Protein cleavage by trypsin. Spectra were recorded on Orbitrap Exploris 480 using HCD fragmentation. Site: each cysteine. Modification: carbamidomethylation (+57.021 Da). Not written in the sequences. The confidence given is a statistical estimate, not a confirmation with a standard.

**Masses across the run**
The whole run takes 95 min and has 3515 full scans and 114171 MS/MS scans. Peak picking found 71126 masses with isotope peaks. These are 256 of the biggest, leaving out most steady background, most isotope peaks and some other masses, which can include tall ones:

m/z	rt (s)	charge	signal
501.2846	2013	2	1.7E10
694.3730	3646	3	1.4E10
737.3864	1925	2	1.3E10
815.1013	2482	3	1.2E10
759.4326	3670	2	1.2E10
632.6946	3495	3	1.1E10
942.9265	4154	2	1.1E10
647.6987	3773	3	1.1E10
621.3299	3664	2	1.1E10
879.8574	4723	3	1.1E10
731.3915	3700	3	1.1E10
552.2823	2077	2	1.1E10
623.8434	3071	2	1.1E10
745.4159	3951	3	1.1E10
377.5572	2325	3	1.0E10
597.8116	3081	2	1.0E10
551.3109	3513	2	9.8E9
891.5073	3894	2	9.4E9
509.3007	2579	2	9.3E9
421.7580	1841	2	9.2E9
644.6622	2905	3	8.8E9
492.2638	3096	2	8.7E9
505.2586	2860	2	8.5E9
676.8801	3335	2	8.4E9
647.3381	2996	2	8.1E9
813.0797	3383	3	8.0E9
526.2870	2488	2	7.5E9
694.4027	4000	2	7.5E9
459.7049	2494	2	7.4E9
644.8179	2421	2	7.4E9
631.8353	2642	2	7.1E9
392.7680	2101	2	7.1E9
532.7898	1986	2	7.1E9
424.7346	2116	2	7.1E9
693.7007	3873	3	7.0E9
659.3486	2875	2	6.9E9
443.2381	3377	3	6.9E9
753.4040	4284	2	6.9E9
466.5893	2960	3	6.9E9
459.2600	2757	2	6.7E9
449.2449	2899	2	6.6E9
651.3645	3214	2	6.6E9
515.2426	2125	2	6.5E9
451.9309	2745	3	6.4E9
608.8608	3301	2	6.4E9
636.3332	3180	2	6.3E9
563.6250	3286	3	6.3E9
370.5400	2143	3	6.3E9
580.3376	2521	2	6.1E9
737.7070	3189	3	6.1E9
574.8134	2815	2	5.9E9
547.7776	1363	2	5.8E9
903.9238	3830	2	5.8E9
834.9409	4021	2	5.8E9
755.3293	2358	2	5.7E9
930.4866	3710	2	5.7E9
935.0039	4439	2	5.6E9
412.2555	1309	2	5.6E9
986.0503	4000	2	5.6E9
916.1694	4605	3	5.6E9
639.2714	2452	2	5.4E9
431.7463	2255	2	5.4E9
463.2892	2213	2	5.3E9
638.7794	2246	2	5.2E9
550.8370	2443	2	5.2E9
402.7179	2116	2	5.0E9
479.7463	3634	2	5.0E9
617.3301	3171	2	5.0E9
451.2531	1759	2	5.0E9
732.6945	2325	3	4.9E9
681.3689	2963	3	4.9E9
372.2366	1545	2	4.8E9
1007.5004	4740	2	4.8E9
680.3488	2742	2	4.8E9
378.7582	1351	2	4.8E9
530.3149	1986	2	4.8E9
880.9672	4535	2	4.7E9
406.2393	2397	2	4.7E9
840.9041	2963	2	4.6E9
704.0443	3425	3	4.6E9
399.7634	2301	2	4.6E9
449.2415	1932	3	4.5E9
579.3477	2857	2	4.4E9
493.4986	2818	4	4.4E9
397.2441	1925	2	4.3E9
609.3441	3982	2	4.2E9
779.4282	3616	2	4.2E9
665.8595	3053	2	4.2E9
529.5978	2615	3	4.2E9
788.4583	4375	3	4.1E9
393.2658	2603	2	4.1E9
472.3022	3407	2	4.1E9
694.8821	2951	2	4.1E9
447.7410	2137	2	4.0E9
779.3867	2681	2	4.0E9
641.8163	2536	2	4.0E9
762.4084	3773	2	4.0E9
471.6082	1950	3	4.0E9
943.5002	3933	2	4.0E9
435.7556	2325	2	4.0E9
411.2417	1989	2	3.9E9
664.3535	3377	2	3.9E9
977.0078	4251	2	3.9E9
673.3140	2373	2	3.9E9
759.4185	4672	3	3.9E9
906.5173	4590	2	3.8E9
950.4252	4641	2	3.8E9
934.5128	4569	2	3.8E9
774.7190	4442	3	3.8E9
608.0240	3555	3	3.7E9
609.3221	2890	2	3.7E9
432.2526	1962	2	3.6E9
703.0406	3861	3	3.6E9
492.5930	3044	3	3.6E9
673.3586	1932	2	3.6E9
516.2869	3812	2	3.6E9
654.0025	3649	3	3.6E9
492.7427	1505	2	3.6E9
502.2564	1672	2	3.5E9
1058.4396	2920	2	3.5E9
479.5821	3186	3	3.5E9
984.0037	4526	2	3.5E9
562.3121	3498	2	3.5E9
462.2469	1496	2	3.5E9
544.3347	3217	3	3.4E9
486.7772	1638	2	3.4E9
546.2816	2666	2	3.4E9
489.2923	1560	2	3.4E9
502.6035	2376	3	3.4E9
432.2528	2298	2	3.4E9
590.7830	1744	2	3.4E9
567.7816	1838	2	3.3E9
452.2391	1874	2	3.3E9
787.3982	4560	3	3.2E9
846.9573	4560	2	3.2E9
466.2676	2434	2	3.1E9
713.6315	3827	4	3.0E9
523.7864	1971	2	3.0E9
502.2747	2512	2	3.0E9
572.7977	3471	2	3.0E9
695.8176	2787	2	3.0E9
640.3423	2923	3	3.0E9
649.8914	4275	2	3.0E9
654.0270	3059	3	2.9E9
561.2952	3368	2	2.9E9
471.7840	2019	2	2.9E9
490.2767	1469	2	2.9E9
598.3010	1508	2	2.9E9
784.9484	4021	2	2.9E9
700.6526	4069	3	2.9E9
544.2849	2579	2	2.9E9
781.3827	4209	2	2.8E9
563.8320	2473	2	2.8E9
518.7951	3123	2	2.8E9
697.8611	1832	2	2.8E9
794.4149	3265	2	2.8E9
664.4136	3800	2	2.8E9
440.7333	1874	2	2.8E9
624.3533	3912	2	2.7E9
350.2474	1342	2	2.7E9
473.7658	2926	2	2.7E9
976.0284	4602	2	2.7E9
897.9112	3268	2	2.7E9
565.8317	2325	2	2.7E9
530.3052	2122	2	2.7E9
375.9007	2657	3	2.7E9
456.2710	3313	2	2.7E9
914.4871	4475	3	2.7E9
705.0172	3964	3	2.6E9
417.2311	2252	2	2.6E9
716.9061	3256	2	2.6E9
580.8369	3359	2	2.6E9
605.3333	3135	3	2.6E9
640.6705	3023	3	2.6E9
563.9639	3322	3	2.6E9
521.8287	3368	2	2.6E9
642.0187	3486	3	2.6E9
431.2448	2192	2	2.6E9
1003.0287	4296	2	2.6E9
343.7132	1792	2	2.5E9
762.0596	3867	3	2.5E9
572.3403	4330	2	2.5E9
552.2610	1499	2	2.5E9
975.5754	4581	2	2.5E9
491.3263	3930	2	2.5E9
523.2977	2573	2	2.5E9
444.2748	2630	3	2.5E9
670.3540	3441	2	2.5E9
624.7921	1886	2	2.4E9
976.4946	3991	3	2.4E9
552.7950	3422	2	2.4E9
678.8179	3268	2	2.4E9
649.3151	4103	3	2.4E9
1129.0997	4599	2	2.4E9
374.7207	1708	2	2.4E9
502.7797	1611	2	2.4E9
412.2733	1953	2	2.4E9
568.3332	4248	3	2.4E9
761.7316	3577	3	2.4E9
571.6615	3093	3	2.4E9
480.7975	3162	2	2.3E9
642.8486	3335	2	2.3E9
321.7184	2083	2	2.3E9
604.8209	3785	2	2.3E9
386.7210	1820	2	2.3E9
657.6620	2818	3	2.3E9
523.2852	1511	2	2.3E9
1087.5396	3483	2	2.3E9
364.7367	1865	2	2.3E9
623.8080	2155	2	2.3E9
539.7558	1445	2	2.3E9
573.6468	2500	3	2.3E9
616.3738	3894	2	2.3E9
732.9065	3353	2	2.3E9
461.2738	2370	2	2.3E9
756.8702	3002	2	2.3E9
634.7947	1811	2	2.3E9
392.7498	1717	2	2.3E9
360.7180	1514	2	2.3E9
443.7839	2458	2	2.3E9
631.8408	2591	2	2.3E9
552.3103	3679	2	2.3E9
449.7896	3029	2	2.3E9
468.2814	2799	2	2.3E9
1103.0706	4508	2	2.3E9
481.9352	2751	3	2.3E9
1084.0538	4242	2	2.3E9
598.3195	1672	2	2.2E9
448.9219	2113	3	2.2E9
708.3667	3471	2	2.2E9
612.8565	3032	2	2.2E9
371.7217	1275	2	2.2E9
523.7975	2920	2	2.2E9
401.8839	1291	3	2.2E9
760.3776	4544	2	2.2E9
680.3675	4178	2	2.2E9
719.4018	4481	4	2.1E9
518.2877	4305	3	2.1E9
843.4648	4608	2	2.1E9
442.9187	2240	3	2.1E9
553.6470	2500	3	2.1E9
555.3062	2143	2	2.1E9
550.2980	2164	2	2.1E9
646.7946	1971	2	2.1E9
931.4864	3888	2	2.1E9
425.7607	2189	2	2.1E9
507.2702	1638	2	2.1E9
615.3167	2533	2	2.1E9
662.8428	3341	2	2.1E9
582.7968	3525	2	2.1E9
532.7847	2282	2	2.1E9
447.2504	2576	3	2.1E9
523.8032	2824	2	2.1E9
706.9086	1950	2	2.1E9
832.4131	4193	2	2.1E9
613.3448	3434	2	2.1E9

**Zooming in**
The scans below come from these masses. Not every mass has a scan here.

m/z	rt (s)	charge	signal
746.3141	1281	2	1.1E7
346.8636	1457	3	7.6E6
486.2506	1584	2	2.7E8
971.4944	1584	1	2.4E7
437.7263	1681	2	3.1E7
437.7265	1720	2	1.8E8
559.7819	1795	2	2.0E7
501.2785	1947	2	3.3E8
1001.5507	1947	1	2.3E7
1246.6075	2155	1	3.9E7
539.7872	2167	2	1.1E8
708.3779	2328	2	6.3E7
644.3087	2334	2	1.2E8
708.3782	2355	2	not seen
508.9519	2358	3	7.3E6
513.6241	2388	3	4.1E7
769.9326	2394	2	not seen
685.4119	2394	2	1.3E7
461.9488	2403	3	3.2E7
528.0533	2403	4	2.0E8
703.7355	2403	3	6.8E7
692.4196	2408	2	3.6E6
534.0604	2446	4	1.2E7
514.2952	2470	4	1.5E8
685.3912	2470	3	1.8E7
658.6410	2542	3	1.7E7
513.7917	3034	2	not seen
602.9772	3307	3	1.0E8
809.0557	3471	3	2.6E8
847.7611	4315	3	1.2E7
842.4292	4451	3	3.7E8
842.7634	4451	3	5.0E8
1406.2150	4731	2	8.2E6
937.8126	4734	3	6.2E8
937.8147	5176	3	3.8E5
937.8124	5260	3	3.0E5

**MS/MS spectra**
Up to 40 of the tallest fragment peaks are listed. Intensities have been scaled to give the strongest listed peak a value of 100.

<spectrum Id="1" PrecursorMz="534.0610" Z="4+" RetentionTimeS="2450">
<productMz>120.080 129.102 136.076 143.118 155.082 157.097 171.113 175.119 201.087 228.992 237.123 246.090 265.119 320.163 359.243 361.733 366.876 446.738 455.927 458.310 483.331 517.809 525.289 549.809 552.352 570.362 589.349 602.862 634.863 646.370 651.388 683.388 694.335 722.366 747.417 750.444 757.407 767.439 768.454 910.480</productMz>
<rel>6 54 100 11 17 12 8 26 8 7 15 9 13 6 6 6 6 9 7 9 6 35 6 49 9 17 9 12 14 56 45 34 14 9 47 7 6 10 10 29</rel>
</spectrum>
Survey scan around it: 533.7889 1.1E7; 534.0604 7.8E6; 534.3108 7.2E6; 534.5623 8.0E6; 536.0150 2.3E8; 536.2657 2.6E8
Sequences that fit:
  LK[+14.0157]NISPTPGIPIRPM[+15.9949]LAER	35%
Peak identities: 175.12 (y1+); 366.88 (y9+++); 455.93 (y12+++); 483.33 (b4+); 517.81 (y9-CH4SO++); 549.81 (y9++); 552.35 (b5-H2O+); 570.36 (b5+); 602.86 (y11-CH4SO++); 634.86 (y11++); 651.39 (y12-CH4SO++); 683.39 (y12++); 750.44 (b7-H2O+)

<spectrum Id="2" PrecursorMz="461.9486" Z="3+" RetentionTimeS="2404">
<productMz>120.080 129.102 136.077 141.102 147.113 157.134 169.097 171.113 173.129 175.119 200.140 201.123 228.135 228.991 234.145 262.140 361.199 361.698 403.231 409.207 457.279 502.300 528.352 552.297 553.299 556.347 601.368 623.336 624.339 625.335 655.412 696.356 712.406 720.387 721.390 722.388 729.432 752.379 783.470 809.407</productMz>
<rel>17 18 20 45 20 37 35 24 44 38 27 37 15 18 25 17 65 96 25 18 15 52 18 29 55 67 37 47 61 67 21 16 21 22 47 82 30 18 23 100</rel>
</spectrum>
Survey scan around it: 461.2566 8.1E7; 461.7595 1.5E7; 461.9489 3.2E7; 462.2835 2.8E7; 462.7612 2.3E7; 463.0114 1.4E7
Sequences that fit:
  K[+14.0157]GGLSVVQVVVER	60%
Peak identities: 120.08 (b3-H2O++); 175.12 (y1+); 200.14 (b2+); 228.14 (internal-GGL); 403.23 (y3+); 457.28 (b5+); 502.30 (y4+); 528.35 (a6+); 556.35 (b6+); 601.37 (y5+); 655.41 (b7+); 712.41 (y6-NH3+); 729.43 (y6+); 783.47 (b8+)

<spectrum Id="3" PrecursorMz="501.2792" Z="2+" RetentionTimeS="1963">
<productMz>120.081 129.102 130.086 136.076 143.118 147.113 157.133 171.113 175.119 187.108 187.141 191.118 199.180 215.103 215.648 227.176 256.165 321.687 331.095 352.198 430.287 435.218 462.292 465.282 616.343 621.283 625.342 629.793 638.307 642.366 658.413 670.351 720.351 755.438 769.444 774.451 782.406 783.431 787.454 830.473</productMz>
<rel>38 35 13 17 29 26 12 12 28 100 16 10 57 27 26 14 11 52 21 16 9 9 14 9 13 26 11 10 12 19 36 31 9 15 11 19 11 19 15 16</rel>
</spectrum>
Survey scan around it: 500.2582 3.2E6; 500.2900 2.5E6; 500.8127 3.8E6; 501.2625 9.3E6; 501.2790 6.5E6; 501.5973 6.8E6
Sequences that fit:
  DVEPVTTIK	99%
Peak identities: 129.10 (y1-H2O+); 130.09 (y1-NH3+); 147.11 (y1+); 187.11 (a2+); 215.10 (b2+); 462.29 (y4+); 658.41 (y6+); 769.44 (y7-H2O+); 787.45 (y7+)

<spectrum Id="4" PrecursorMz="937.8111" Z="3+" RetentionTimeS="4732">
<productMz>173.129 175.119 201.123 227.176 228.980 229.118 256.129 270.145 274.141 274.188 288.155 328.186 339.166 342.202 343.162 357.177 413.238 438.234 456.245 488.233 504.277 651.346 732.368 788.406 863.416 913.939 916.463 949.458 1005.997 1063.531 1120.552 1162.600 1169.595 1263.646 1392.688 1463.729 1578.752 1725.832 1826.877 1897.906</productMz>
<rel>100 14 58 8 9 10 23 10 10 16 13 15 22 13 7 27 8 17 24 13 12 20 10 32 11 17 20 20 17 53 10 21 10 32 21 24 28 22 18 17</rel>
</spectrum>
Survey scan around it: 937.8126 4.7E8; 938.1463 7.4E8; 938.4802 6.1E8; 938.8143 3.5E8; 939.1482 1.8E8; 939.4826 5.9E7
Sequences that fit:
  SISSVVDILATFDAETVFQHFT[+27.9949]EVK	85%
Peak identities: 173.13 (a2+); 201.12 (b2+); 227.18 (internal-IL); 229.12 (internal-DI); 256.13 (internal-SSV-H2O); 270.15 (b3-H2O+); 274.14 (internal-SSV); 288.16 (b3+); 357.18 (b4-H2O+); 456.25 (b5-H2O+); 504.28 (y4+); 651.35 (y5+); 732.37 (y12++); 788.41 (y6+); 863.42 (y14++); 913.94 (y15++); 916.46 (y7+); 949.46 (y16++); 1006.00 (y17++); 1063.53 (y8+); 1162.60 (y9+); 1169.60 (y20++); 1263.65 (y10+); 1392.69 (y11+); 1463.73 (y12+); 1578.75 (y13+); 1725.83 (y14+); 1826.88 (y15+); 1897.91 (y16+)

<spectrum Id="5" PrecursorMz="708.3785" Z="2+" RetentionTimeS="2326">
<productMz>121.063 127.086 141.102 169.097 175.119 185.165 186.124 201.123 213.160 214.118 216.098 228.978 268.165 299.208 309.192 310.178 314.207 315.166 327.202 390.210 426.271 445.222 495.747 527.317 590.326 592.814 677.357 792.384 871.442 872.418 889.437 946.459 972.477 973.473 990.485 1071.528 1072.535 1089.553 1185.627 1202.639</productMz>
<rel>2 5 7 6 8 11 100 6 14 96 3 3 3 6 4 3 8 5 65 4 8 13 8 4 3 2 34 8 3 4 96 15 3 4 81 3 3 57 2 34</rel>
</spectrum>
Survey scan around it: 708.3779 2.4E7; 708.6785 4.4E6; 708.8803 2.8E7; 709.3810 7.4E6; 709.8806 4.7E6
Sequences that fit:
  NVLVTPDSSLSQR	99%
Peak identities: 175.12 (y1+); 185.17 (internal-VL-CO); 186.12 (a2+); 201.12 (internal-VT); 213.16 (internal-VL); 214.12 (b2+); 216.10 (internal-SQ); 299.21 (a3+); 309.19 (b3-H2O+); 310.18 (b3-NH3+); 314.21 (internal-LVT); 327.20 (b3+); 390.21 (y3+); 426.27 (b4+); 445.22 (y8++); 495.75 (y9++); 527.32 (b5+); 590.33 (y5+); 592.81 (y11-H2O++); 677.36 (y6+); 792.38 (y7+); 872.42 (y8-NH3+); 889.44 (y8+); 972.48 (y9-H2O+); 990.49 (y9+); 1072.54 (y10-NH3+); 1089.55 (y10+); 1202.64 (y11+)

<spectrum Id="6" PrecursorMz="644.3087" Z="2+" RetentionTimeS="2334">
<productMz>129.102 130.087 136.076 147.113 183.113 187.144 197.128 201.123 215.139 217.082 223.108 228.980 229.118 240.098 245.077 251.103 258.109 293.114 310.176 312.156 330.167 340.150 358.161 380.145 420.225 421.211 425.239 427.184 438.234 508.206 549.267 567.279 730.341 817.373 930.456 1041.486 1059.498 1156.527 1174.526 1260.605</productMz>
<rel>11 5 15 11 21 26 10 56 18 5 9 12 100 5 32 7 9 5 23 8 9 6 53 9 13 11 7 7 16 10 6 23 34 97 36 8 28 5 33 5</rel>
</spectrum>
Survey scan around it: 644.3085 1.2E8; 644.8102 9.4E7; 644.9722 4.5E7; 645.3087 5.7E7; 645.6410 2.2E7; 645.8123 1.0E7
Sequences that fit:
  LDELSYEQYK	99%
Peak identities: 129.10 (y1-H2O+); 130.09 (y1-NH3+); 136.08 (Imm-Y); 147.11 (y1+); 201.12 (a2+); 217.08 (internal-DE-CO); 223.11 (internal-SY-CO); 229.12 (b2+); 240.10 (internal-EQ-H2O); 245.08 (internal-DE); 251.10 (internal-SY); 258.11 (internal-EQ); 293.11 (internal-YE); 310.18 (y2+); 330.17 (a3+); 340.15 (b3-H2O+); 358.16 (b3+); 380.15 (internal-SYE); 420.23 (y3-H2O+); 421.21 (y3-NH3+); 438.23 (y3+); 508.21 (internal-SYEQ); 549.27 (y4-H2O+); 567.28 (y4+); 730.34 (y5+); 817.37 (y6+); 930.46 (y7+); 1041.49 (y8-H2O+); 1059.50 (y8+); 1174.53 (y9+)

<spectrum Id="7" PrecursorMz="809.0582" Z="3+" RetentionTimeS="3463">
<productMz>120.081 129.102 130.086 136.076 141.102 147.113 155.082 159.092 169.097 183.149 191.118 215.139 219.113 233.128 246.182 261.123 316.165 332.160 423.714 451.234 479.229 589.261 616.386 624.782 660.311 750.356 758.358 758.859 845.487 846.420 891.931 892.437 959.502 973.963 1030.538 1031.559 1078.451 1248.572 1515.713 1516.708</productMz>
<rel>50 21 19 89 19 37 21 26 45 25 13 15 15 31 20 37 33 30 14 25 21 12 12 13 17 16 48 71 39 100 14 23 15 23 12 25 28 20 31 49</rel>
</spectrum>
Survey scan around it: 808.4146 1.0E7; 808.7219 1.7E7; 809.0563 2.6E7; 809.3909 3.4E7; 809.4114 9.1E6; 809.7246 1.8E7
Sequences that fit:
  AMGPEDKDYAVAFAIPTDTEGVK	90%
Peak identities: 120.08 (Imm-F); 129.10 (y1-H2O+); 130.09 (y1-NH3+); 136.08 (Imm-Y); 147.11 (y1+); 246.18 (y2+); 423.71 (y8++); 589.26 (b11++); 624.78 (b12++); 846.42 (y8+); 959.50 (y9+); 1030.54 (y10+); 1078.45 (b10+)

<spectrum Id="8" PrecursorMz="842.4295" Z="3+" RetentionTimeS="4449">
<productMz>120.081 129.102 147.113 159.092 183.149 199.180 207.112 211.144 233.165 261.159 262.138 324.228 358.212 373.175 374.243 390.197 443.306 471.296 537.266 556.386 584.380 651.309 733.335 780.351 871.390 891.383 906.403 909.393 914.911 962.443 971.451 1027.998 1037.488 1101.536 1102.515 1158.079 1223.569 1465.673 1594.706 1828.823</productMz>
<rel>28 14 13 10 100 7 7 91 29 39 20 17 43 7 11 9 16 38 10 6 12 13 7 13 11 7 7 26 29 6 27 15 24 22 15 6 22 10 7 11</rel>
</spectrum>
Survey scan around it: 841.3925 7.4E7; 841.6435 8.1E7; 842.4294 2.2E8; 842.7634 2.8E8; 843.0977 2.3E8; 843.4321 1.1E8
Sequences that fit:
  LPIFIISFENQWKEENFQDK	99%
Peak identities: 120.08 (Imm-F); 129.10 (y1-H2O+); 147.11 (y1+); 159.09 (Imm-W); 183.15 (a2+); 211.14 (b2+); 233.17 (internal-IF-CO); 261.16 (internal-IF); 262.14 (y2+); 324.23 (b3+); 358.21 (internal-PIF); 373.18 (y3-NH3+); 374.24 (internal-IFI); 390.20 (y3+); 471.30 (b4+); 537.27 (y4+); 556.39 (a5+); 584.38 (b5+); 651.31 (y5+); 733.34 (y11++); 780.35 (y6+); 871.39 (y13++); 891.38 (y7-H2O+); 906.40 (y14-NH3++); 909.39 (y7+); 914.91 (y14++); 962.44 (y15-H2O++); 971.45 (y15++); 1028.00 (y16++); 1037.49 (y8+); 1101.54 (y17++); 1158.08 (y18++); 1223.57 (y9+); 1465.67 (y11+); 1594.71 (y12+); 1828.82 (y14+)

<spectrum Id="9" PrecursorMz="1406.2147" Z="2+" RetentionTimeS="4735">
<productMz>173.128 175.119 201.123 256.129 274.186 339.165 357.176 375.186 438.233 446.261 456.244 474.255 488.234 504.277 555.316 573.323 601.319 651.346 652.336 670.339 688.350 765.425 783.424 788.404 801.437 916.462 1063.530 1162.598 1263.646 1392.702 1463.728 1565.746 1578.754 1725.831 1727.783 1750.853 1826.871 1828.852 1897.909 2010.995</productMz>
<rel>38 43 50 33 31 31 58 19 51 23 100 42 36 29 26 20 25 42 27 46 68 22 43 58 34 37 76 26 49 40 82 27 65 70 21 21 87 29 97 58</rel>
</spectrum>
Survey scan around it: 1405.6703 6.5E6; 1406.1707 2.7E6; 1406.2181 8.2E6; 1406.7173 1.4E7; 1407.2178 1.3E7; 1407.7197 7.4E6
The same neutral mass as scan 4, in a different charge state and at about the same time. The peaks in common include that scan's y9+, y10+, y11+, y12+, y13+, y14+, y15+ and y16+.
Sequences that fit:
  SISSVVDILATFDAETVFQHFT[+27.9949]EVK	85%
Peak identities: 173.13 (a2+); 201.12 (b2+); 357.18 (b4-H2O+); 375.19 (b4+); 446.26 (a5+); 456.24 (b5-H2O+); 474.26 (b5+); 504.28 (y4+); 555.32 (b6-H2O+); 573.32 (b6+); 651.35 (y5+); 670.34 (b7-H2O+); 688.35 (b7+); 783.42 (b8-H2O+); 788.40 (y6+); 801.44 (b8+); 916.46 (y7+); 1063.53 (y8+); 1162.60 (y9+); 1263.65 (y10+); 1392.70 (y11+); 1463.73 (y12+); 1578.75 (y13+); 1725.83 (y14+); 1826.87 (y15+); 1897.91 (y16+); 2011.00 (y17+)

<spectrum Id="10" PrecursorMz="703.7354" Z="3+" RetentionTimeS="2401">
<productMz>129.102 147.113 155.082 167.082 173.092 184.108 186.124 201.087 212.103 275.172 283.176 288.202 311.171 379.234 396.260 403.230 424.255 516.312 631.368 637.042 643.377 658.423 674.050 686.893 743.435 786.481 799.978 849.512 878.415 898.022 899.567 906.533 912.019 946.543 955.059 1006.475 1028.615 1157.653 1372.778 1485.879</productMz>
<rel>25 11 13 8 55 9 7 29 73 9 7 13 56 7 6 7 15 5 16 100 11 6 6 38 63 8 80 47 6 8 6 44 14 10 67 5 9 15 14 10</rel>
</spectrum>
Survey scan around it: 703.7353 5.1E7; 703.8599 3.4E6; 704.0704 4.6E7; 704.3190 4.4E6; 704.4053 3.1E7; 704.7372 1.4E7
Sequences that fit:
  AEPNVILSKEELQK[+14.0157]LQGAK	90%
Peak identities: 129.10 (y1-H2O+); 147.11 (y1+); 173.09 (a2+); 184.11 (internal-PN-CO); 201.09 (b2+); 212.10 (internal-PN); 275.17 (y3+); 311.17 (internal-PNV); 403.23 (y4+); 424.26 (internal-PNVI); 516.31 (y5+); 637.04 (y17+++); 643.38 (y11++); 658.42 (y6+); 686.89 (y12++); 743.44 (y13++); 786.48 (y7+); 799.98 (y14++); 849.51 (y15++); 898.02 (y16-NH3++); 899.57 (y8+); 906.53 (y16++); 955.06 (y17++); 1028.62 (y9+); 1157.65 (y10+); 1372.78 (y12+)

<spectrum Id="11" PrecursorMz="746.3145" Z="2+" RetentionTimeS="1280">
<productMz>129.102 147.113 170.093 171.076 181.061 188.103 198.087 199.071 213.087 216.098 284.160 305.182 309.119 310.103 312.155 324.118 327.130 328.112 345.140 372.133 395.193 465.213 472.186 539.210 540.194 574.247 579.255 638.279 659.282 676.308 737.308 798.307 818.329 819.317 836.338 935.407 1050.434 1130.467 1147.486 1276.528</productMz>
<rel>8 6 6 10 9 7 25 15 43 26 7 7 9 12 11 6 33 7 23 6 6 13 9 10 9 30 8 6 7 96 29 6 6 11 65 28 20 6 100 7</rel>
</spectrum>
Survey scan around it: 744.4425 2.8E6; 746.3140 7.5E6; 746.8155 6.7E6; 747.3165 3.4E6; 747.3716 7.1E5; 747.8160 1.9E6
Sequences that fit:
  QSEPDVCPNCGTK	99%
Peak identities: 129.10 (y1-H2O+); 147.11 (y1+); 188.10 (a2+); 198.09 (b2-H2O+); 199.07 (b2-NH3+); 213.09 (internal-PD); 216.10 (b2+); 305.18 (y3+); 312.16 (internal-PDV); 327.13 (b3-H2O+); 328.11 (b3-NH3+); 345.14 (b3+); 372.13 (internal-CPN); 465.21 (y4+); 472.19 (internal-PDVC); 539.21 (b5-H2O+); 540.19 (b5-NH3+); 574.25 (y10++); 579.26 (y5+); 638.28 (b6-H2O+); 659.28 (y6-NH3+); 676.31 (y6+); 737.31 (parent-H2O++); 798.31 (b7-H2O+); 818.33 (y7-H2O+); 819.32 (y7-NH3+); 836.34 (y7+); 935.41 (y8+); 1050.43 (y9+); 1130.47 (y10-NH3+); 1147.49 (y10+); 1276.53 (y11+)

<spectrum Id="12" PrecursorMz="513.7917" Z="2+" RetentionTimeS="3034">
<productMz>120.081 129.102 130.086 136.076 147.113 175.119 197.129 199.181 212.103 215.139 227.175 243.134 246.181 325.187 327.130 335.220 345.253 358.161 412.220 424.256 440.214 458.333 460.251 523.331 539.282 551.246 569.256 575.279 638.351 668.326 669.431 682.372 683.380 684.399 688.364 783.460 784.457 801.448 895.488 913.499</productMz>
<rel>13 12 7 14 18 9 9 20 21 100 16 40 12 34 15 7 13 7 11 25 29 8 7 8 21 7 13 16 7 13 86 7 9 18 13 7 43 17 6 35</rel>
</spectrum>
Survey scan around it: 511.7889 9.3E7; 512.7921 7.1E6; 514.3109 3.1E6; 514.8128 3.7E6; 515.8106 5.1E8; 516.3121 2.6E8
Sequences that fit:
  IEDPNLVVK	90%
Peak identities: 129.10 (y1-H2O+); 130.09 (y1-NH3+); 147.11 (y1+); 212.10 (internal-PN); 215.14 (a2+); 243.13 (b2+); 246.18 (y2+); 325.19 (internal-PNL); 327.13 (internal-DPN); 335.22 (y6++); 345.25 (y3+); 358.16 (b3+); 424.26 (internal-PNLV); 440.21 (internal-DPNL); 458.33 (y4+); 551.25 (b5-H2O+); 569.26 (b5+); 669.43 (y6+); 784.46 (y7+); 895.49 (y8-H2O+); 913.50 (y8+)

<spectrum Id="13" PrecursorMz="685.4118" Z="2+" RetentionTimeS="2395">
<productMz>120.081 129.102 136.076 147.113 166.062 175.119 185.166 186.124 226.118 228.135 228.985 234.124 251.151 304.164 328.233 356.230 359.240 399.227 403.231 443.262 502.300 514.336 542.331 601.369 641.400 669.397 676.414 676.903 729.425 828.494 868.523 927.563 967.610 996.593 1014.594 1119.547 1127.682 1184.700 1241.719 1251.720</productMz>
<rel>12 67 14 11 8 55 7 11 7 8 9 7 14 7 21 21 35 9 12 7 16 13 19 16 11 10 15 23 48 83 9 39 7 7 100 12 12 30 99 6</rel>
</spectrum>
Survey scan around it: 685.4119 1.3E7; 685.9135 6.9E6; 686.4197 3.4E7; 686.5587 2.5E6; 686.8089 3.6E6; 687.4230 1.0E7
Sequences that fit:
  KGGLSVVQVVVER	99%
Peak identities: 175.12 (y1+); 186.12 (b2+); 226.12 (b3-NH3+); 228.14 (internal-VQ); 304.16 (y2+); 328.23 (a4+); 356.23 (b4+); 403.23 (y3+); 443.26 (b5+); 502.30 (y4+); 514.34 (a6+); 542.33 (b6+); 601.37 (y5+); 641.40 (b7+); 676.41 (parent-H2O++); 676.90 (parent-NH3++); 729.43 (y6+); 828.49 (y7+); 868.52 (b9+); 927.56 (y8+); 996.59 (y9-H2O+); 1014.59 (y9+); 1127.68 (y10+); 1184.70 (y11+); 1241.72 (y12+)

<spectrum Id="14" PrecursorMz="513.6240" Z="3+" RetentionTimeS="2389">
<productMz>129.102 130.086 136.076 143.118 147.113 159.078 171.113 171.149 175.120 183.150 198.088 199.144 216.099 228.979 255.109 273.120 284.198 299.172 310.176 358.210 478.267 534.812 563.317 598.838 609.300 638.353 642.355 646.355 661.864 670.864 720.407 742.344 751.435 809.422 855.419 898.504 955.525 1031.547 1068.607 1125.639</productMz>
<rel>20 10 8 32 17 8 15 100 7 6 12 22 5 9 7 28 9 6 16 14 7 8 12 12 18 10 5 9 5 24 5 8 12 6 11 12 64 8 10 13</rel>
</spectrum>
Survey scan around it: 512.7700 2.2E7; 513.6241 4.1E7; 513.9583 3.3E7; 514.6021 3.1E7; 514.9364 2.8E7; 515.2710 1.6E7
Sequences that fit:
  VVGSAGIGFIK[+14.0157]GEYK	65%
  VVGSAGIGFIKGE[+14.0157]YK	20%
The site of the modification is ambiguous.
Peak identities, taking the likeliest candidate: 129.10 (y1-H2O+); 130.09 (y1-NH3+); 136.08 (Imm-Y); 143.12 (internal-GI-CO); 147.11 (y1+); 159.08 (internal-SA); 171.11 (internal-GI); 171.15 (a2+); 198.09 (internal-GSA-H2O); 199.14 (b2+); 216.10 (internal-GSA); 273.12 (internal-GSAG); 299.17 (internal-AGIG); 310.18 (y2+); 478.27 (y8++); 534.81 (y9++); 563.32 (y10++); 598.84 (y11++); 638.35 (y5+); 642.36 (y12++); 661.86 (y13-H2O++); 670.86 (y13++); 751.44 (y6+); 898.50 (y7+); 955.53 (y8+); 1068.61 (y9+); 1125.64 (y10+)

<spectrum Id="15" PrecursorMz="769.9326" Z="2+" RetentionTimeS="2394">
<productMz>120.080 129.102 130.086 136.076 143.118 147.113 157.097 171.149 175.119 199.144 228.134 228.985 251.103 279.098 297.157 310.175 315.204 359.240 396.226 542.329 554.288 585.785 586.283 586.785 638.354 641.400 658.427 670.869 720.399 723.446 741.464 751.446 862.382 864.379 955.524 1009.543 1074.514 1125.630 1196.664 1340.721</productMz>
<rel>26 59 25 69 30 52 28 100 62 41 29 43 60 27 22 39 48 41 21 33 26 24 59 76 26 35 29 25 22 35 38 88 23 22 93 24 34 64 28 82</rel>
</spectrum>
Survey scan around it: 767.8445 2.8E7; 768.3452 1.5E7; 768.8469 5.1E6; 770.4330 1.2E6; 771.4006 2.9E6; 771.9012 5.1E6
Sequences that fit:
  VVGSAGIGFIK[+14.0157]GEYK	65%
  VVGSAGIGFIKGE[+14.0157]YK	20%
The site of the modification is ambiguous.
Peak identities, taking the likeliest candidate: 120.08 (Imm-F); 129.10 (y1-H2O+); 130.09 (y1-NH3+); 136.08 (Imm-Y); 147.11 (y1+); 157.10 (internal-VG); 171.15 (a2+); 199.14 (b2+); 228.13 (internal-GIG); 310.18 (y2+); 396.23 (b5-H2O+); 638.35 (y5+); 670.87 (y13++); 720.40 (y14++); 955.52 (y8+); 1125.63 (y10+); 1196.66 (y11+); 1340.72 (y13+)

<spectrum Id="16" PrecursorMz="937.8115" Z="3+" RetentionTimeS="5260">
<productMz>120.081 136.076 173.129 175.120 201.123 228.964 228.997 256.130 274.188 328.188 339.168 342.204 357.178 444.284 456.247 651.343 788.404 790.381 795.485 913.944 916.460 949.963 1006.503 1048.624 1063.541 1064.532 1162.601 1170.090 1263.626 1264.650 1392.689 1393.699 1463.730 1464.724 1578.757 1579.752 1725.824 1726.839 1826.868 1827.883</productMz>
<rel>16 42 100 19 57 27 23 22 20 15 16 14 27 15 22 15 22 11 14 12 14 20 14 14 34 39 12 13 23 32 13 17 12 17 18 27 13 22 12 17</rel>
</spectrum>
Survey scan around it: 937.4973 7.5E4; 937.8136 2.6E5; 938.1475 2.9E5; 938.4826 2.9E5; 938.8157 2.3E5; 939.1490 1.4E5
Same precursor as scan 4, but 9 min later. Shared peaks include scan 4's y9+, y10+, y11+, y12+, y13+, y14+, y15+ and y15++.
Sequences that fit:
  SISSVVDILATFDAETVFQHFT[+27.9949]EVK	85%
Peak identities: 120.08 (Imm-F); 173.13 (a2+); 201.12 (b2+); 328.19 (internal-VDI); 342.20 (internal-DIL); 357.18 (b4-H2O+); 456.25 (b5-H2O+); 651.34 (y5+); 788.40 (y6+); 913.94 (y15++); 916.46 (y7+); 1063.54 (y8+); 1162.60 (y9+); 1263.63 (y10+); 1392.69 (y11+); 1393.70 (y11+ iso1); 1463.73 (y12+); 1464.72 (y12+ iso1); 1578.76 (y13+); 1579.75 (y13+ iso1); 1725.82 (y14+); 1726.84 (y14+ iso1); 1826.87 (y15+); 1827.88 (y15+ iso1)

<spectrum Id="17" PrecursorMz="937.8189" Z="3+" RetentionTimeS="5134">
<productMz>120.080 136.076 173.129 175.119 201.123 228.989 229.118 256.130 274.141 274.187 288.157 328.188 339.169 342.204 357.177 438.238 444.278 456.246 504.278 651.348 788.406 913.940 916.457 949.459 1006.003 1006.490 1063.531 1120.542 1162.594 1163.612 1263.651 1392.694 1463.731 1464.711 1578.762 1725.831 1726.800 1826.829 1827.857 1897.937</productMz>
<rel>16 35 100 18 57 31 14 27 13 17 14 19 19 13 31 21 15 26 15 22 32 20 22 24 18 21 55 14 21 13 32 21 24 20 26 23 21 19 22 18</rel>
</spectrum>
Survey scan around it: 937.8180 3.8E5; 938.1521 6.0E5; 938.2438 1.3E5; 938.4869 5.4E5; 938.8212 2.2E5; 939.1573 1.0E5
Sequences that fit:
  SISSVVDILATFDAETVFQHFTE[+14.0157]VK[+14.0157]	30%
Peak identities: 120.08 (Imm-F); 173.13 (a2+); 201.12 (b2+); 288.16 (b3+); 357.18 (b4-H2O+); 456.25 (b5-H2O+); 788.41 (y6+); 913.94 (y15++); 949.46 (y16++); 1006.00 (y17++); 1063.53 (y8+); 1162.59 (y9+); 1263.65 (y10+); 1392.69 (y11+); 1463.73 (y12+); 1578.76 (y13+); 1725.83 (y14+); 1897.94 (y16+)

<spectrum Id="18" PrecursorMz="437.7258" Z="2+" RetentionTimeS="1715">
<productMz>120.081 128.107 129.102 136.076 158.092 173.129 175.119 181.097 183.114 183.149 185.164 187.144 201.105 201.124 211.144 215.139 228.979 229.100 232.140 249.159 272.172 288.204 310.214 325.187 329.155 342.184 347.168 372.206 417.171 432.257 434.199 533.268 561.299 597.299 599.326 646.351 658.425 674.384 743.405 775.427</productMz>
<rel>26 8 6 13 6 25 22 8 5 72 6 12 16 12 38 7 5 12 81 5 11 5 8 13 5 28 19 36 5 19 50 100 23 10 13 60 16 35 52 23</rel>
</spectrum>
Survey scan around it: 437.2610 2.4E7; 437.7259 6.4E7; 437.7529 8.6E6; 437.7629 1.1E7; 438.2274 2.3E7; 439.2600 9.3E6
Sequences that fit:
  MPIVSDGR	99%
Peak identities: 158.09 (y1-NH3+); 175.12 (y1+); 183.15 (internal-PI-CO); 201.11 (a2+); 211.14 (internal-PI); 229.10 (b2+); 232.14 (y2+); 310.21 (internal-PIV); 329.16 (y3-H2O+); 342.18 (b3+); 347.17 (y3+); 372.21 (y7++); 417.17 (y4-NH3+); 434.20 (y4+); 533.27 (y5+); 646.35 (y6+); 743.41 (y7+)

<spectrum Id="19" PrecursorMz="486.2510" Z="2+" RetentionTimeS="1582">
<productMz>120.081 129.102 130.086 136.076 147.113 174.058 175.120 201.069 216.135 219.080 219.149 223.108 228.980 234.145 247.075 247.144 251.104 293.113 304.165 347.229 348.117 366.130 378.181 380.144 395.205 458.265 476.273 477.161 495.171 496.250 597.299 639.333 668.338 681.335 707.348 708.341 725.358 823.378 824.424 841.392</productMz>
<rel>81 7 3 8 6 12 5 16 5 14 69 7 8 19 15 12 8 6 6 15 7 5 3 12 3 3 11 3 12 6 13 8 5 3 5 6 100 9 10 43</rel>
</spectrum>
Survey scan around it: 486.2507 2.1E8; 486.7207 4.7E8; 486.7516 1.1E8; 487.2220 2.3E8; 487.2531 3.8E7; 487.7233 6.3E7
Sequences that fit:
  FVGATTYGR	99%
Peak identities: 120.08 (Imm-F); 136.08 (Imm-Y); 175.12 (y1+); 219.15 (a2+); 247.14 (b2+); 304.17 (b3+); 378.18 (y3-NH3+); 395.21 (y3+); 496.25 (y4+); 597.30 (y5+); 668.34 (y6+); 707.35 (y7-H2O+); 708.34 (y7-NH3+); 725.36 (y7+); 824.42 (y8+)
Likely interfering peptide: MDSYELSK [z=2] - 147.11 (y1+); 234.15 (y2+); 247.08 (b2+); 347.23 (y3+); 476.27 (y4+); 639.33 (y5+); 841.39 (y7+)

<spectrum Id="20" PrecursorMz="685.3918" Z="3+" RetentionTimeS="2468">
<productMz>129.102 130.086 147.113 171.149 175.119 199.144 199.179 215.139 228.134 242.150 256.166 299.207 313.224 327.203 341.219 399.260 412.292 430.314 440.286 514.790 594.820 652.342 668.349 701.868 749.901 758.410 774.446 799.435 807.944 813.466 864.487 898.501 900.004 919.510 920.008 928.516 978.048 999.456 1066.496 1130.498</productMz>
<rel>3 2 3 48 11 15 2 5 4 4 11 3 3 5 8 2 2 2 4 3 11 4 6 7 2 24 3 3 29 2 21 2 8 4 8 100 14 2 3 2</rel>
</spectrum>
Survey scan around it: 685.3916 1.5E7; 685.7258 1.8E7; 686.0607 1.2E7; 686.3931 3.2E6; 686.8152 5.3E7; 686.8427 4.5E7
Sequences that fit:
  VVGALVIVDREEGASEK[+14.0157]LR	85%
Peak identities: 171.15 (a2+); 175.12 (y1+); 199.14 (b2+); 228.13 (internal-VGA); 242.15 (internal-GAL); 256.17 (b3+); 299.21 (a4+); 327.20 (b4+); 341.22 (internal-VGAL); 412.29 (a5+); 430.31 (y3+); 440.29 (b5+); 594.82 (y10++); 701.87 (y12++); 749.90 (y13-NH3++); 758.41 (y13++); 774.45 (y7+); 799.44 (y14-NH3++); 807.94 (y14++); 864.49 (y15++); 900.00 (y16++); 919.51 (y17-H2O++); 920.01 (y17-NH3++); 928.52 (y17++); 978.05 (y18++)

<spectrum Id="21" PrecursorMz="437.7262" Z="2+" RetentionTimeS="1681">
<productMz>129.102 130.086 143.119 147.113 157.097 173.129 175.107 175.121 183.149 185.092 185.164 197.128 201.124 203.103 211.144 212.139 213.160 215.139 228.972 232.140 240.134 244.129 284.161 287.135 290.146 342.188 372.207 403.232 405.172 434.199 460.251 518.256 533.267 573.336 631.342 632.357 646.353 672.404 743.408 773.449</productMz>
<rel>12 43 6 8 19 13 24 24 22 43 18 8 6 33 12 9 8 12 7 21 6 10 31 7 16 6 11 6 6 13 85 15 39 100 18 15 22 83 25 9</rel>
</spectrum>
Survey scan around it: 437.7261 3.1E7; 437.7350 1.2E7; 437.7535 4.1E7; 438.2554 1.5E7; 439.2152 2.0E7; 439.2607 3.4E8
Same precursor as scan 18. The peaks in common include scan 18's b3+, y1+, y2+, y4+, y5+, y6+, y7+ and y7++.
Sequences that fit:
  MPIVSDGR	99%
Peak identities: 175.12 (y1+); 232.14 (y2+); 342.19 (b3+); 372.21 (y7++); 434.20 (y4+); 533.27 (y5+); 646.35 (y6+); 743.41 (y7+)
Likely interfering peptide: TTVLGVER [z=2] - 203.10 (b2+); 403.23 (y3+); 460.25 (y4+); 573.34 (y5+); 672.40 (y6+); 773.45 (y7+)

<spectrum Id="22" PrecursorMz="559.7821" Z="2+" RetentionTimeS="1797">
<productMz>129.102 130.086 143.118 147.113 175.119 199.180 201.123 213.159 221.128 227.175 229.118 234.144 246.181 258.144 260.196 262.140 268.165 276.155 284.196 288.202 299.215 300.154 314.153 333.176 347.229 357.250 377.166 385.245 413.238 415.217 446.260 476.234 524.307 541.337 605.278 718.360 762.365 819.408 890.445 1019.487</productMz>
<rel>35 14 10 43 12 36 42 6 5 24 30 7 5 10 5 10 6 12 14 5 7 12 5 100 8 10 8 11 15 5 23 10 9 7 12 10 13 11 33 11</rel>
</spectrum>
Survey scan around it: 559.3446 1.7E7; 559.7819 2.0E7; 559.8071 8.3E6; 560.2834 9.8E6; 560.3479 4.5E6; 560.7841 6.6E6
Sequences that fit:
  VEATLEVDDK	99%
Peak identities: 129.10 (y1-H2O+); 130.09 (y1-NH3+); 147.11 (y1+); 201.12 (a2+); 229.12 (b2+); 262.14 (y2+); 300.15 (b3+); 377.17 (y3+); 415.22 (internal-EATL); 476.23 (y4+); 605.28 (y5+); 718.36 (y6+); 819.41 (y7+); 890.45 (y8+); 1019.49 (y9+)

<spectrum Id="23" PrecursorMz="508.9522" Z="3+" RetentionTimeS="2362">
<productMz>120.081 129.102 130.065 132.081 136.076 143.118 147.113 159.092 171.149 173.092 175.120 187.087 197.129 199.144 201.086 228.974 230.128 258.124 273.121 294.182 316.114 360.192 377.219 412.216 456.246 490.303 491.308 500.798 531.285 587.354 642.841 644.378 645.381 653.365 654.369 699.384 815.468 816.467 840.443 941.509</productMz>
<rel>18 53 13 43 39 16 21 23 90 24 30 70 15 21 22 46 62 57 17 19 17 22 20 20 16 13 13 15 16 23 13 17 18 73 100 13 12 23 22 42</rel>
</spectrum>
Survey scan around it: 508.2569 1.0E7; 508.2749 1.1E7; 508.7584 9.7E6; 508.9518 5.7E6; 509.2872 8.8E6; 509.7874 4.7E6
Sequences that fit:
  VVGSAGIGFIKGEYK	60%
Peak identities: 120.08 (Imm-F); 129.10 (y1-H2O+); 136.08 (Imm-Y); 147.11 (y1+); 171.15 (a2+); 199.14 (b2+); 941.51 (y8+)

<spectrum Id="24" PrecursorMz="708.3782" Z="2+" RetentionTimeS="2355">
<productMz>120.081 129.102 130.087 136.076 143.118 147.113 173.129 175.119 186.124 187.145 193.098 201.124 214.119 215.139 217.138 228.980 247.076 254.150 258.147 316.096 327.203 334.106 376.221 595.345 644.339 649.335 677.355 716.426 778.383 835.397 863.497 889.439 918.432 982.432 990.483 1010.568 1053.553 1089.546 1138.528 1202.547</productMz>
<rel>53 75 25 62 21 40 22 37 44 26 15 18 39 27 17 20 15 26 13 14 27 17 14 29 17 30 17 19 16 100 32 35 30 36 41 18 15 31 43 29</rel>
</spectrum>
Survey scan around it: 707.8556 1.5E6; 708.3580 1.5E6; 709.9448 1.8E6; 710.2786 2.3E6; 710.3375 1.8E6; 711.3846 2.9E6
Same precursor as scan 5 and at about the same time. The peaks in common include that scan's b2+, b3+, y1+, y6+, y8+, y9+ and y10+.
Sequences that fit:
  NVLVTPDSSLSQR	99%
Peak identities: 175.12 (y1+); 186.12 (a2+); 214.12 (b2+); 327.20 (b3+); 677.36 (y6+); 889.44 (y8+); 990.48 (y9+); 1089.55 (y10+)

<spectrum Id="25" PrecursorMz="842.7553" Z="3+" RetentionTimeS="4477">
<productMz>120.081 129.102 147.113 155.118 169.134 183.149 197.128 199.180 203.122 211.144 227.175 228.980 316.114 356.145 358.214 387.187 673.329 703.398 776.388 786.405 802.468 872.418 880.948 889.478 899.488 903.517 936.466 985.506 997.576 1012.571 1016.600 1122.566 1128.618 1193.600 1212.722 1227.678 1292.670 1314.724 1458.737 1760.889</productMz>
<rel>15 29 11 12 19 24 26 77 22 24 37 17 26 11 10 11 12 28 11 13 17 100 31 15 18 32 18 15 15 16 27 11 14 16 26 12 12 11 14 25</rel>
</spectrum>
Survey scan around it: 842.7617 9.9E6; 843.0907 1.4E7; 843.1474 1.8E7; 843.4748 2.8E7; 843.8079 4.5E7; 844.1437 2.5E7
Sequences that fit:
  LPIFIISFEN[+0.9840]QWKEENFQDK	15%
  LPIFIISFENQWKEEN[+0.9840]FQDK	10%
  LPIFIISFENQ[+0.9840]WKEENFQDK	5%
  LPIFIISFENQWKEENFQ[+0.9840]DK	5%
The site of the modification is ambiguous.
Peak identities, taking the likeliest candidate: 120.08 (Imm-F); 129.10 (y1-H2O+); 147.11 (y1+); 183.15 (a2+); 211.14 (b2+)

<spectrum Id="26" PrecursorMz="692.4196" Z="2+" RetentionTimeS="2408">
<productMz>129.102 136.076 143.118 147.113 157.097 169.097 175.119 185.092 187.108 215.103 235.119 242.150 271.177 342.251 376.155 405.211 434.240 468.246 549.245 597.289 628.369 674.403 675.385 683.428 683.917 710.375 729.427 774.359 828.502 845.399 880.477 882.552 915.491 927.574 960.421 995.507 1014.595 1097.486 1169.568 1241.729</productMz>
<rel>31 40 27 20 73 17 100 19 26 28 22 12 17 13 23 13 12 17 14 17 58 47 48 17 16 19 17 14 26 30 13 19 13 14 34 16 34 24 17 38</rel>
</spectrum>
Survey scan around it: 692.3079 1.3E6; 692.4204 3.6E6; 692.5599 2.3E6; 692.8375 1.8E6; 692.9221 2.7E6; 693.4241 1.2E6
Compared with scan 13, the neutral mass is about 14.02 Da heavier. Shared peaks include that scan's y1+, y6+, y7+, y8+, y9+ and y12+. Moved by the same mass: that scan's b9+ to 882.55.
Sequences that fit:
  K[+14.0157]GGLSVVQVVVER	90%
Peak identities: 175.12 (y1+); 683.43 (parent-H2O++); 683.92 (parent-NH3++); 729.43 (y6+); 828.50 (y7+); 882.55 (b9+); 927.57 (y8+); 1014.60 (y9+); 1241.73 (y12+)

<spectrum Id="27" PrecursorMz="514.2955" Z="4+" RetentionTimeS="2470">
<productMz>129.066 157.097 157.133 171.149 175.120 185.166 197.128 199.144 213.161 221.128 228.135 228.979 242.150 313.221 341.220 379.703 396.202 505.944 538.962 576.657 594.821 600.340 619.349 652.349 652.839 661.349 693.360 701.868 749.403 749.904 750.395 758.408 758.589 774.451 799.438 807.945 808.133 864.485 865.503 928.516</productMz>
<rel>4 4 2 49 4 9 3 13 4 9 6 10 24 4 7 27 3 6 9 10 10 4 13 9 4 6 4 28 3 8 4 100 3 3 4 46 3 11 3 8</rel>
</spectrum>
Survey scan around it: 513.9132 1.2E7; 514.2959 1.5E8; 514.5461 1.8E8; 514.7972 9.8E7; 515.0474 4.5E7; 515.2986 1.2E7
The same neutral mass as scan 20, in a different charge state and at about the same time. Shared peaks include scan 20's y1+, y7+, y10++, y12++, y13++, y14++, y15++ and y17++.
Sequences that fit:
  VVGALVIVDREEGASEK[+14.0157]LR	60%
  VVGALVIVDREEGASE[+14.0157]KLR	20%
The site of the modification is ambiguous.
Peak identities, taking the likeliest candidate: 129.07 (internal-GA); 157.10 (internal-VG); 171.15 (a2+); 175.12 (y1+); 185.17 (internal-LV-CO); 199.14 (b2+); 213.16 (internal-LV); 228.14 (internal-VGA); 242.15 (internal-GAL); 341.22 (internal-VGAL); 505.94 (y13+++); 538.96 (y14+++); 576.66 (y15+++); 594.82 (y10++); 600.34 (y16+++); 619.35 (y17+++); 693.36 (y12-NH3++); 701.87 (y12++); 749.40 (y13-H2O++); 749.90 (y13-NH3++); 758.41 (y13++); 774.45 (y7+); 799.44 (y14-NH3++); 807.95 (y14++); 864.49 (y15++); 928.52 (y17++)

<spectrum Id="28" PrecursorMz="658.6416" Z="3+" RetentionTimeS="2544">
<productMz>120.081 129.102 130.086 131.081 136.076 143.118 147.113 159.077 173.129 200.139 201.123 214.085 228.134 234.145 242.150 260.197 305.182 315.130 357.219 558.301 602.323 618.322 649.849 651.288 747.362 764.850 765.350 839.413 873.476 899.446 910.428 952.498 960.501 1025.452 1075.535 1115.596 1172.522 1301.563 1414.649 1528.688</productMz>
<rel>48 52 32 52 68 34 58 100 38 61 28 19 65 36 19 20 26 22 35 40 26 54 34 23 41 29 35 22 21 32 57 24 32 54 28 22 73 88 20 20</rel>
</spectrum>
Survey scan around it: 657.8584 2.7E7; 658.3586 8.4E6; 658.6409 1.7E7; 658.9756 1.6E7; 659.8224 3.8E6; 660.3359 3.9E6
Sequences that fit:
  TASSINVEFDYEGEREK	90%
Peak identities: 120.08 (Imm-F); 129.10 (y1-H2O+); 130.09 (y1-NH3+); 136.08 (Imm-Y); 147.11 (y1+); 618.32 (y5+); 651.29 (y10++); 747.36 (y6+); 910.43 (y7+); 1025.45 (y8+); 1172.52 (y9+); 1301.56 (y10+)

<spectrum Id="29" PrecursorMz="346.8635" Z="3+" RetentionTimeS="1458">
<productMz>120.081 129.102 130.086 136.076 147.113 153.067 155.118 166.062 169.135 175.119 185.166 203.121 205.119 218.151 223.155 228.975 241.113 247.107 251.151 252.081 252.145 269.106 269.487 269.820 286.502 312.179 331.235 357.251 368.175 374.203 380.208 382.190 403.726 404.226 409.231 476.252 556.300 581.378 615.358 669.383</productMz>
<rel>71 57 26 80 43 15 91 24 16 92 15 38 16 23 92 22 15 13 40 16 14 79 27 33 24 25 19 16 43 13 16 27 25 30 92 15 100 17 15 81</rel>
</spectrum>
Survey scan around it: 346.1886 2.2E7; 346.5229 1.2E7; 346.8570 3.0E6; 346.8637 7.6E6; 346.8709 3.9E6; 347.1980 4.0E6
Sequences that fit: unidentified

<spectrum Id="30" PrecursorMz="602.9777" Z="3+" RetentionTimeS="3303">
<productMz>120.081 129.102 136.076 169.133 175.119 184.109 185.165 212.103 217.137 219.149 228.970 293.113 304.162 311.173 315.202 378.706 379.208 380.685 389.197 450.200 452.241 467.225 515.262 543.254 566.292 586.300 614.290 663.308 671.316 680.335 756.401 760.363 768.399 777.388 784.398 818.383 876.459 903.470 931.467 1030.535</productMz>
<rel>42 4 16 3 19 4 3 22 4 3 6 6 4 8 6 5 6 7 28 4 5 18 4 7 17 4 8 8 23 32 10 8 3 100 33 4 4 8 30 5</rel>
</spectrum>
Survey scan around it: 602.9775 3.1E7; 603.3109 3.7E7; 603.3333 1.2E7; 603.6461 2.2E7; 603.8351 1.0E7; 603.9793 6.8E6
Sequences that fit:
  YELHAGVFIPNVYER	99%
Peak identities: 120.08 (Imm-F); 136.08 (Imm-Y); 175.12 (y1+); 184.11 (internal-PN-CO); 212.10 (internal-PN); 293.11 (b2+); 304.16 (y2+); 311.17 (internal-PNV); 379.21 (internal-LHAG); 380.69 (y6-NH3++); 389.20 (y6++); 450.20 (y3-NH3+); 467.23 (y3+); 515.26 (a4+); 543.25 (b4+); 566.29 (y4+); 586.30 (a5+); 614.29 (b5+); 663.31 (y5-NH3+); 671.32 (b6+); 680.34 (y5+); 760.36 (y6-NH3+); 777.39 (y6+); 1030.54 (b9+)

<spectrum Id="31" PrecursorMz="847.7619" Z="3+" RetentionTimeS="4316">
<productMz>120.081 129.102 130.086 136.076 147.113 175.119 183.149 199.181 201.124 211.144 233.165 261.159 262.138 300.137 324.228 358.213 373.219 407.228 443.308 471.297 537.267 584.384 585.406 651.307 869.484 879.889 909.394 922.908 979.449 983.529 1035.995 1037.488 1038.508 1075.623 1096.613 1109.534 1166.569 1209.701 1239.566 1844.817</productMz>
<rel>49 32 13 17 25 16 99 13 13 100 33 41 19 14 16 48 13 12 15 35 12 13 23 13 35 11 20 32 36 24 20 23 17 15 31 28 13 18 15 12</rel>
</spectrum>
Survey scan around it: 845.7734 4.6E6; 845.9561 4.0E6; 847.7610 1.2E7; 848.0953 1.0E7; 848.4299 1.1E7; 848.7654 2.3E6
Against scan 8, this peptide measures about 16.00 Da heavier. Shared peaks include that scan's b4+, b5+, y1+, y2+, y4+, y5+, y7+ and y8+. Moved by the same mass, divided by the ion's charge: scan 8's y9+ to 1239.57, y14+ to 1844.82, y14++ to 922.91, y15++ to 979.45, y16++ to 1036.00.
Sequences that fit:
  LPIFIISFENQW[+15.9949]KEENFQDK	90%
Peak identities: 120.08 (Imm-F); 129.10 (y1-H2O+); 130.09 (y1-NH3+); 147.11 (y1+); 183.15 (a2+); 201.12 (internal-IS); 211.14 (b2+); 233.17 (internal-IF-CO); 261.16 (internal-IF); 262.14 (y2+); 324.23 (b3+); 358.21 (internal-PIF); 471.30 (b4+); 537.27 (y4+); 584.38 (b5+); 651.31 (y5+); 909.39 (y7+); 922.91 (y14++); 979.45 (y15++); 1036.00 (y16++); 1037.49 (y8+); 1109.53 (y17++); 1239.57 (y9+); 1844.82 (y14+)

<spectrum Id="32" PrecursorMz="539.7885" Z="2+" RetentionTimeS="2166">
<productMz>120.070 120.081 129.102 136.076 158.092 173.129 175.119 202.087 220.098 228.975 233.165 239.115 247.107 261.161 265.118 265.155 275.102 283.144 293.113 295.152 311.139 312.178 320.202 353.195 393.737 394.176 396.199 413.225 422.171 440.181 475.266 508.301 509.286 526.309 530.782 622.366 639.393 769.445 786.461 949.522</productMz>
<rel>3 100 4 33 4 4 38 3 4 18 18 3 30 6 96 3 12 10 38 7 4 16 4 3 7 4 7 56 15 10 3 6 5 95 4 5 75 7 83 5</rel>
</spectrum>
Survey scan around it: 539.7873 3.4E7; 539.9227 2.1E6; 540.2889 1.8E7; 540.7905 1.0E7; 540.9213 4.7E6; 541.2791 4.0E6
Sequences that fit:
  EYFLLTHR	99%
Peak identities: 120.08 (Imm-F); 136.08 (Imm-Y); 158.09 (y1-NH3+); 175.12 (y1+); 233.17 (internal-FL-CO); 239.12 (internal-TH); 261.16 (internal-FL); 265.12 (a2+); 275.10 (b2-H2O+); 283.14 (internal-YF-CO); 293.11 (b2+); 295.15 (y2-NH3+); 311.14 (internal-YF); 312.18 (y2+); 320.20 (y5++); 393.74 (y6++); 396.20 (y3-NH3+); 413.23 (y3+); 422.17 (b3-H2O+); 440.18 (b3+); 475.27 (y7++); 508.30 (y4-H2O+); 509.29 (y4-NH3+); 526.31 (y4+); 530.78 (parent-H2O++); 622.37 (y5-NH3+); 639.39 (y5+); 786.46 (y6+); 949.52 (y7+)

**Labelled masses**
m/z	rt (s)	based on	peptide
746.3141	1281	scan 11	QSEPDVCPNCGTK
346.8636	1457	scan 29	no label
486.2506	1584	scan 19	FVGATTYGR
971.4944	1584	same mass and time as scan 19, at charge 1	FVGATTYGR
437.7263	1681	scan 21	MPIVSDGR
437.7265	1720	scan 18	MPIVSDGR
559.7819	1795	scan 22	VEATLEVDDK
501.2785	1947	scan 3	DVEPVTTIK
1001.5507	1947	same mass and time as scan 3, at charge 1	DVEPVTTIK
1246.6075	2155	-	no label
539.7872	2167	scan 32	EYFLLTHR
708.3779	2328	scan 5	NVLVTPDSSLSQR
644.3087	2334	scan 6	LDELSYEQYK
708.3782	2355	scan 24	NVLVTPDSSLSQR
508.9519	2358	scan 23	VVGSAGIGFIKGEYK (uncertain)
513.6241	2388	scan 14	VVGSAGIGFIK[+14.0157]GEYK (site uncertain)
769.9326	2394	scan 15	VVGSAGIGFIK[+14.0157]GEYK (site uncertain)
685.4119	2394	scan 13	KGGLSVVQVVVER
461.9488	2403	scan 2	K[+14.0157]GGLSVVQVVVER (uncertain)
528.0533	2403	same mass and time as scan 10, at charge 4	AEPNVILSKEELQK[+14.0157]LQGAK
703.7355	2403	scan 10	AEPNVILSKEELQK[+14.0157]LQGAK
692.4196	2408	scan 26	K[+14.0157]GGLSVVQVVVER
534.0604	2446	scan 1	LK[+14.0157]NISPTPGIPIRPM[+15.9949]LAER (only a guess)
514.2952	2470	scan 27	VVGALVIVDREEGASEK[+14.0157]LR (uncertain)
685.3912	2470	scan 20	VVGALVIVDREEGASEK[+14.0157]LR
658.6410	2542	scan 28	TASSINVEFDYEGEREK
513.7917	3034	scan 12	IEDPNLVVK
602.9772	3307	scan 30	YELHAGVFIPNVYER
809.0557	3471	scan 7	AMGPEDKDYAVAFAIPTDTEGVK
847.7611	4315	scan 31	LPIFIISFENQW[+15.9949]KEENFQDK
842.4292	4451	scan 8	LPIFIISFENQWKEENFQDK
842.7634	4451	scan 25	LPIFIISFEN[+0.9840]QWKEENFQDK (only a guess)
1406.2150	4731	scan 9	SISSVVDILATFDAETVFQHFT[+27.9949]EVK
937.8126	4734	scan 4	SISSVVDILATFDAETVFQHFT[+27.9949]EVK
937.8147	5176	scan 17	SISSVVDILATFDAETVFQHFTE[+14.0157]VK[+14.0157] (only a guess)
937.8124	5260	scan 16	SISSVVDILATFDAETVFQHFT[+27.9949]EVK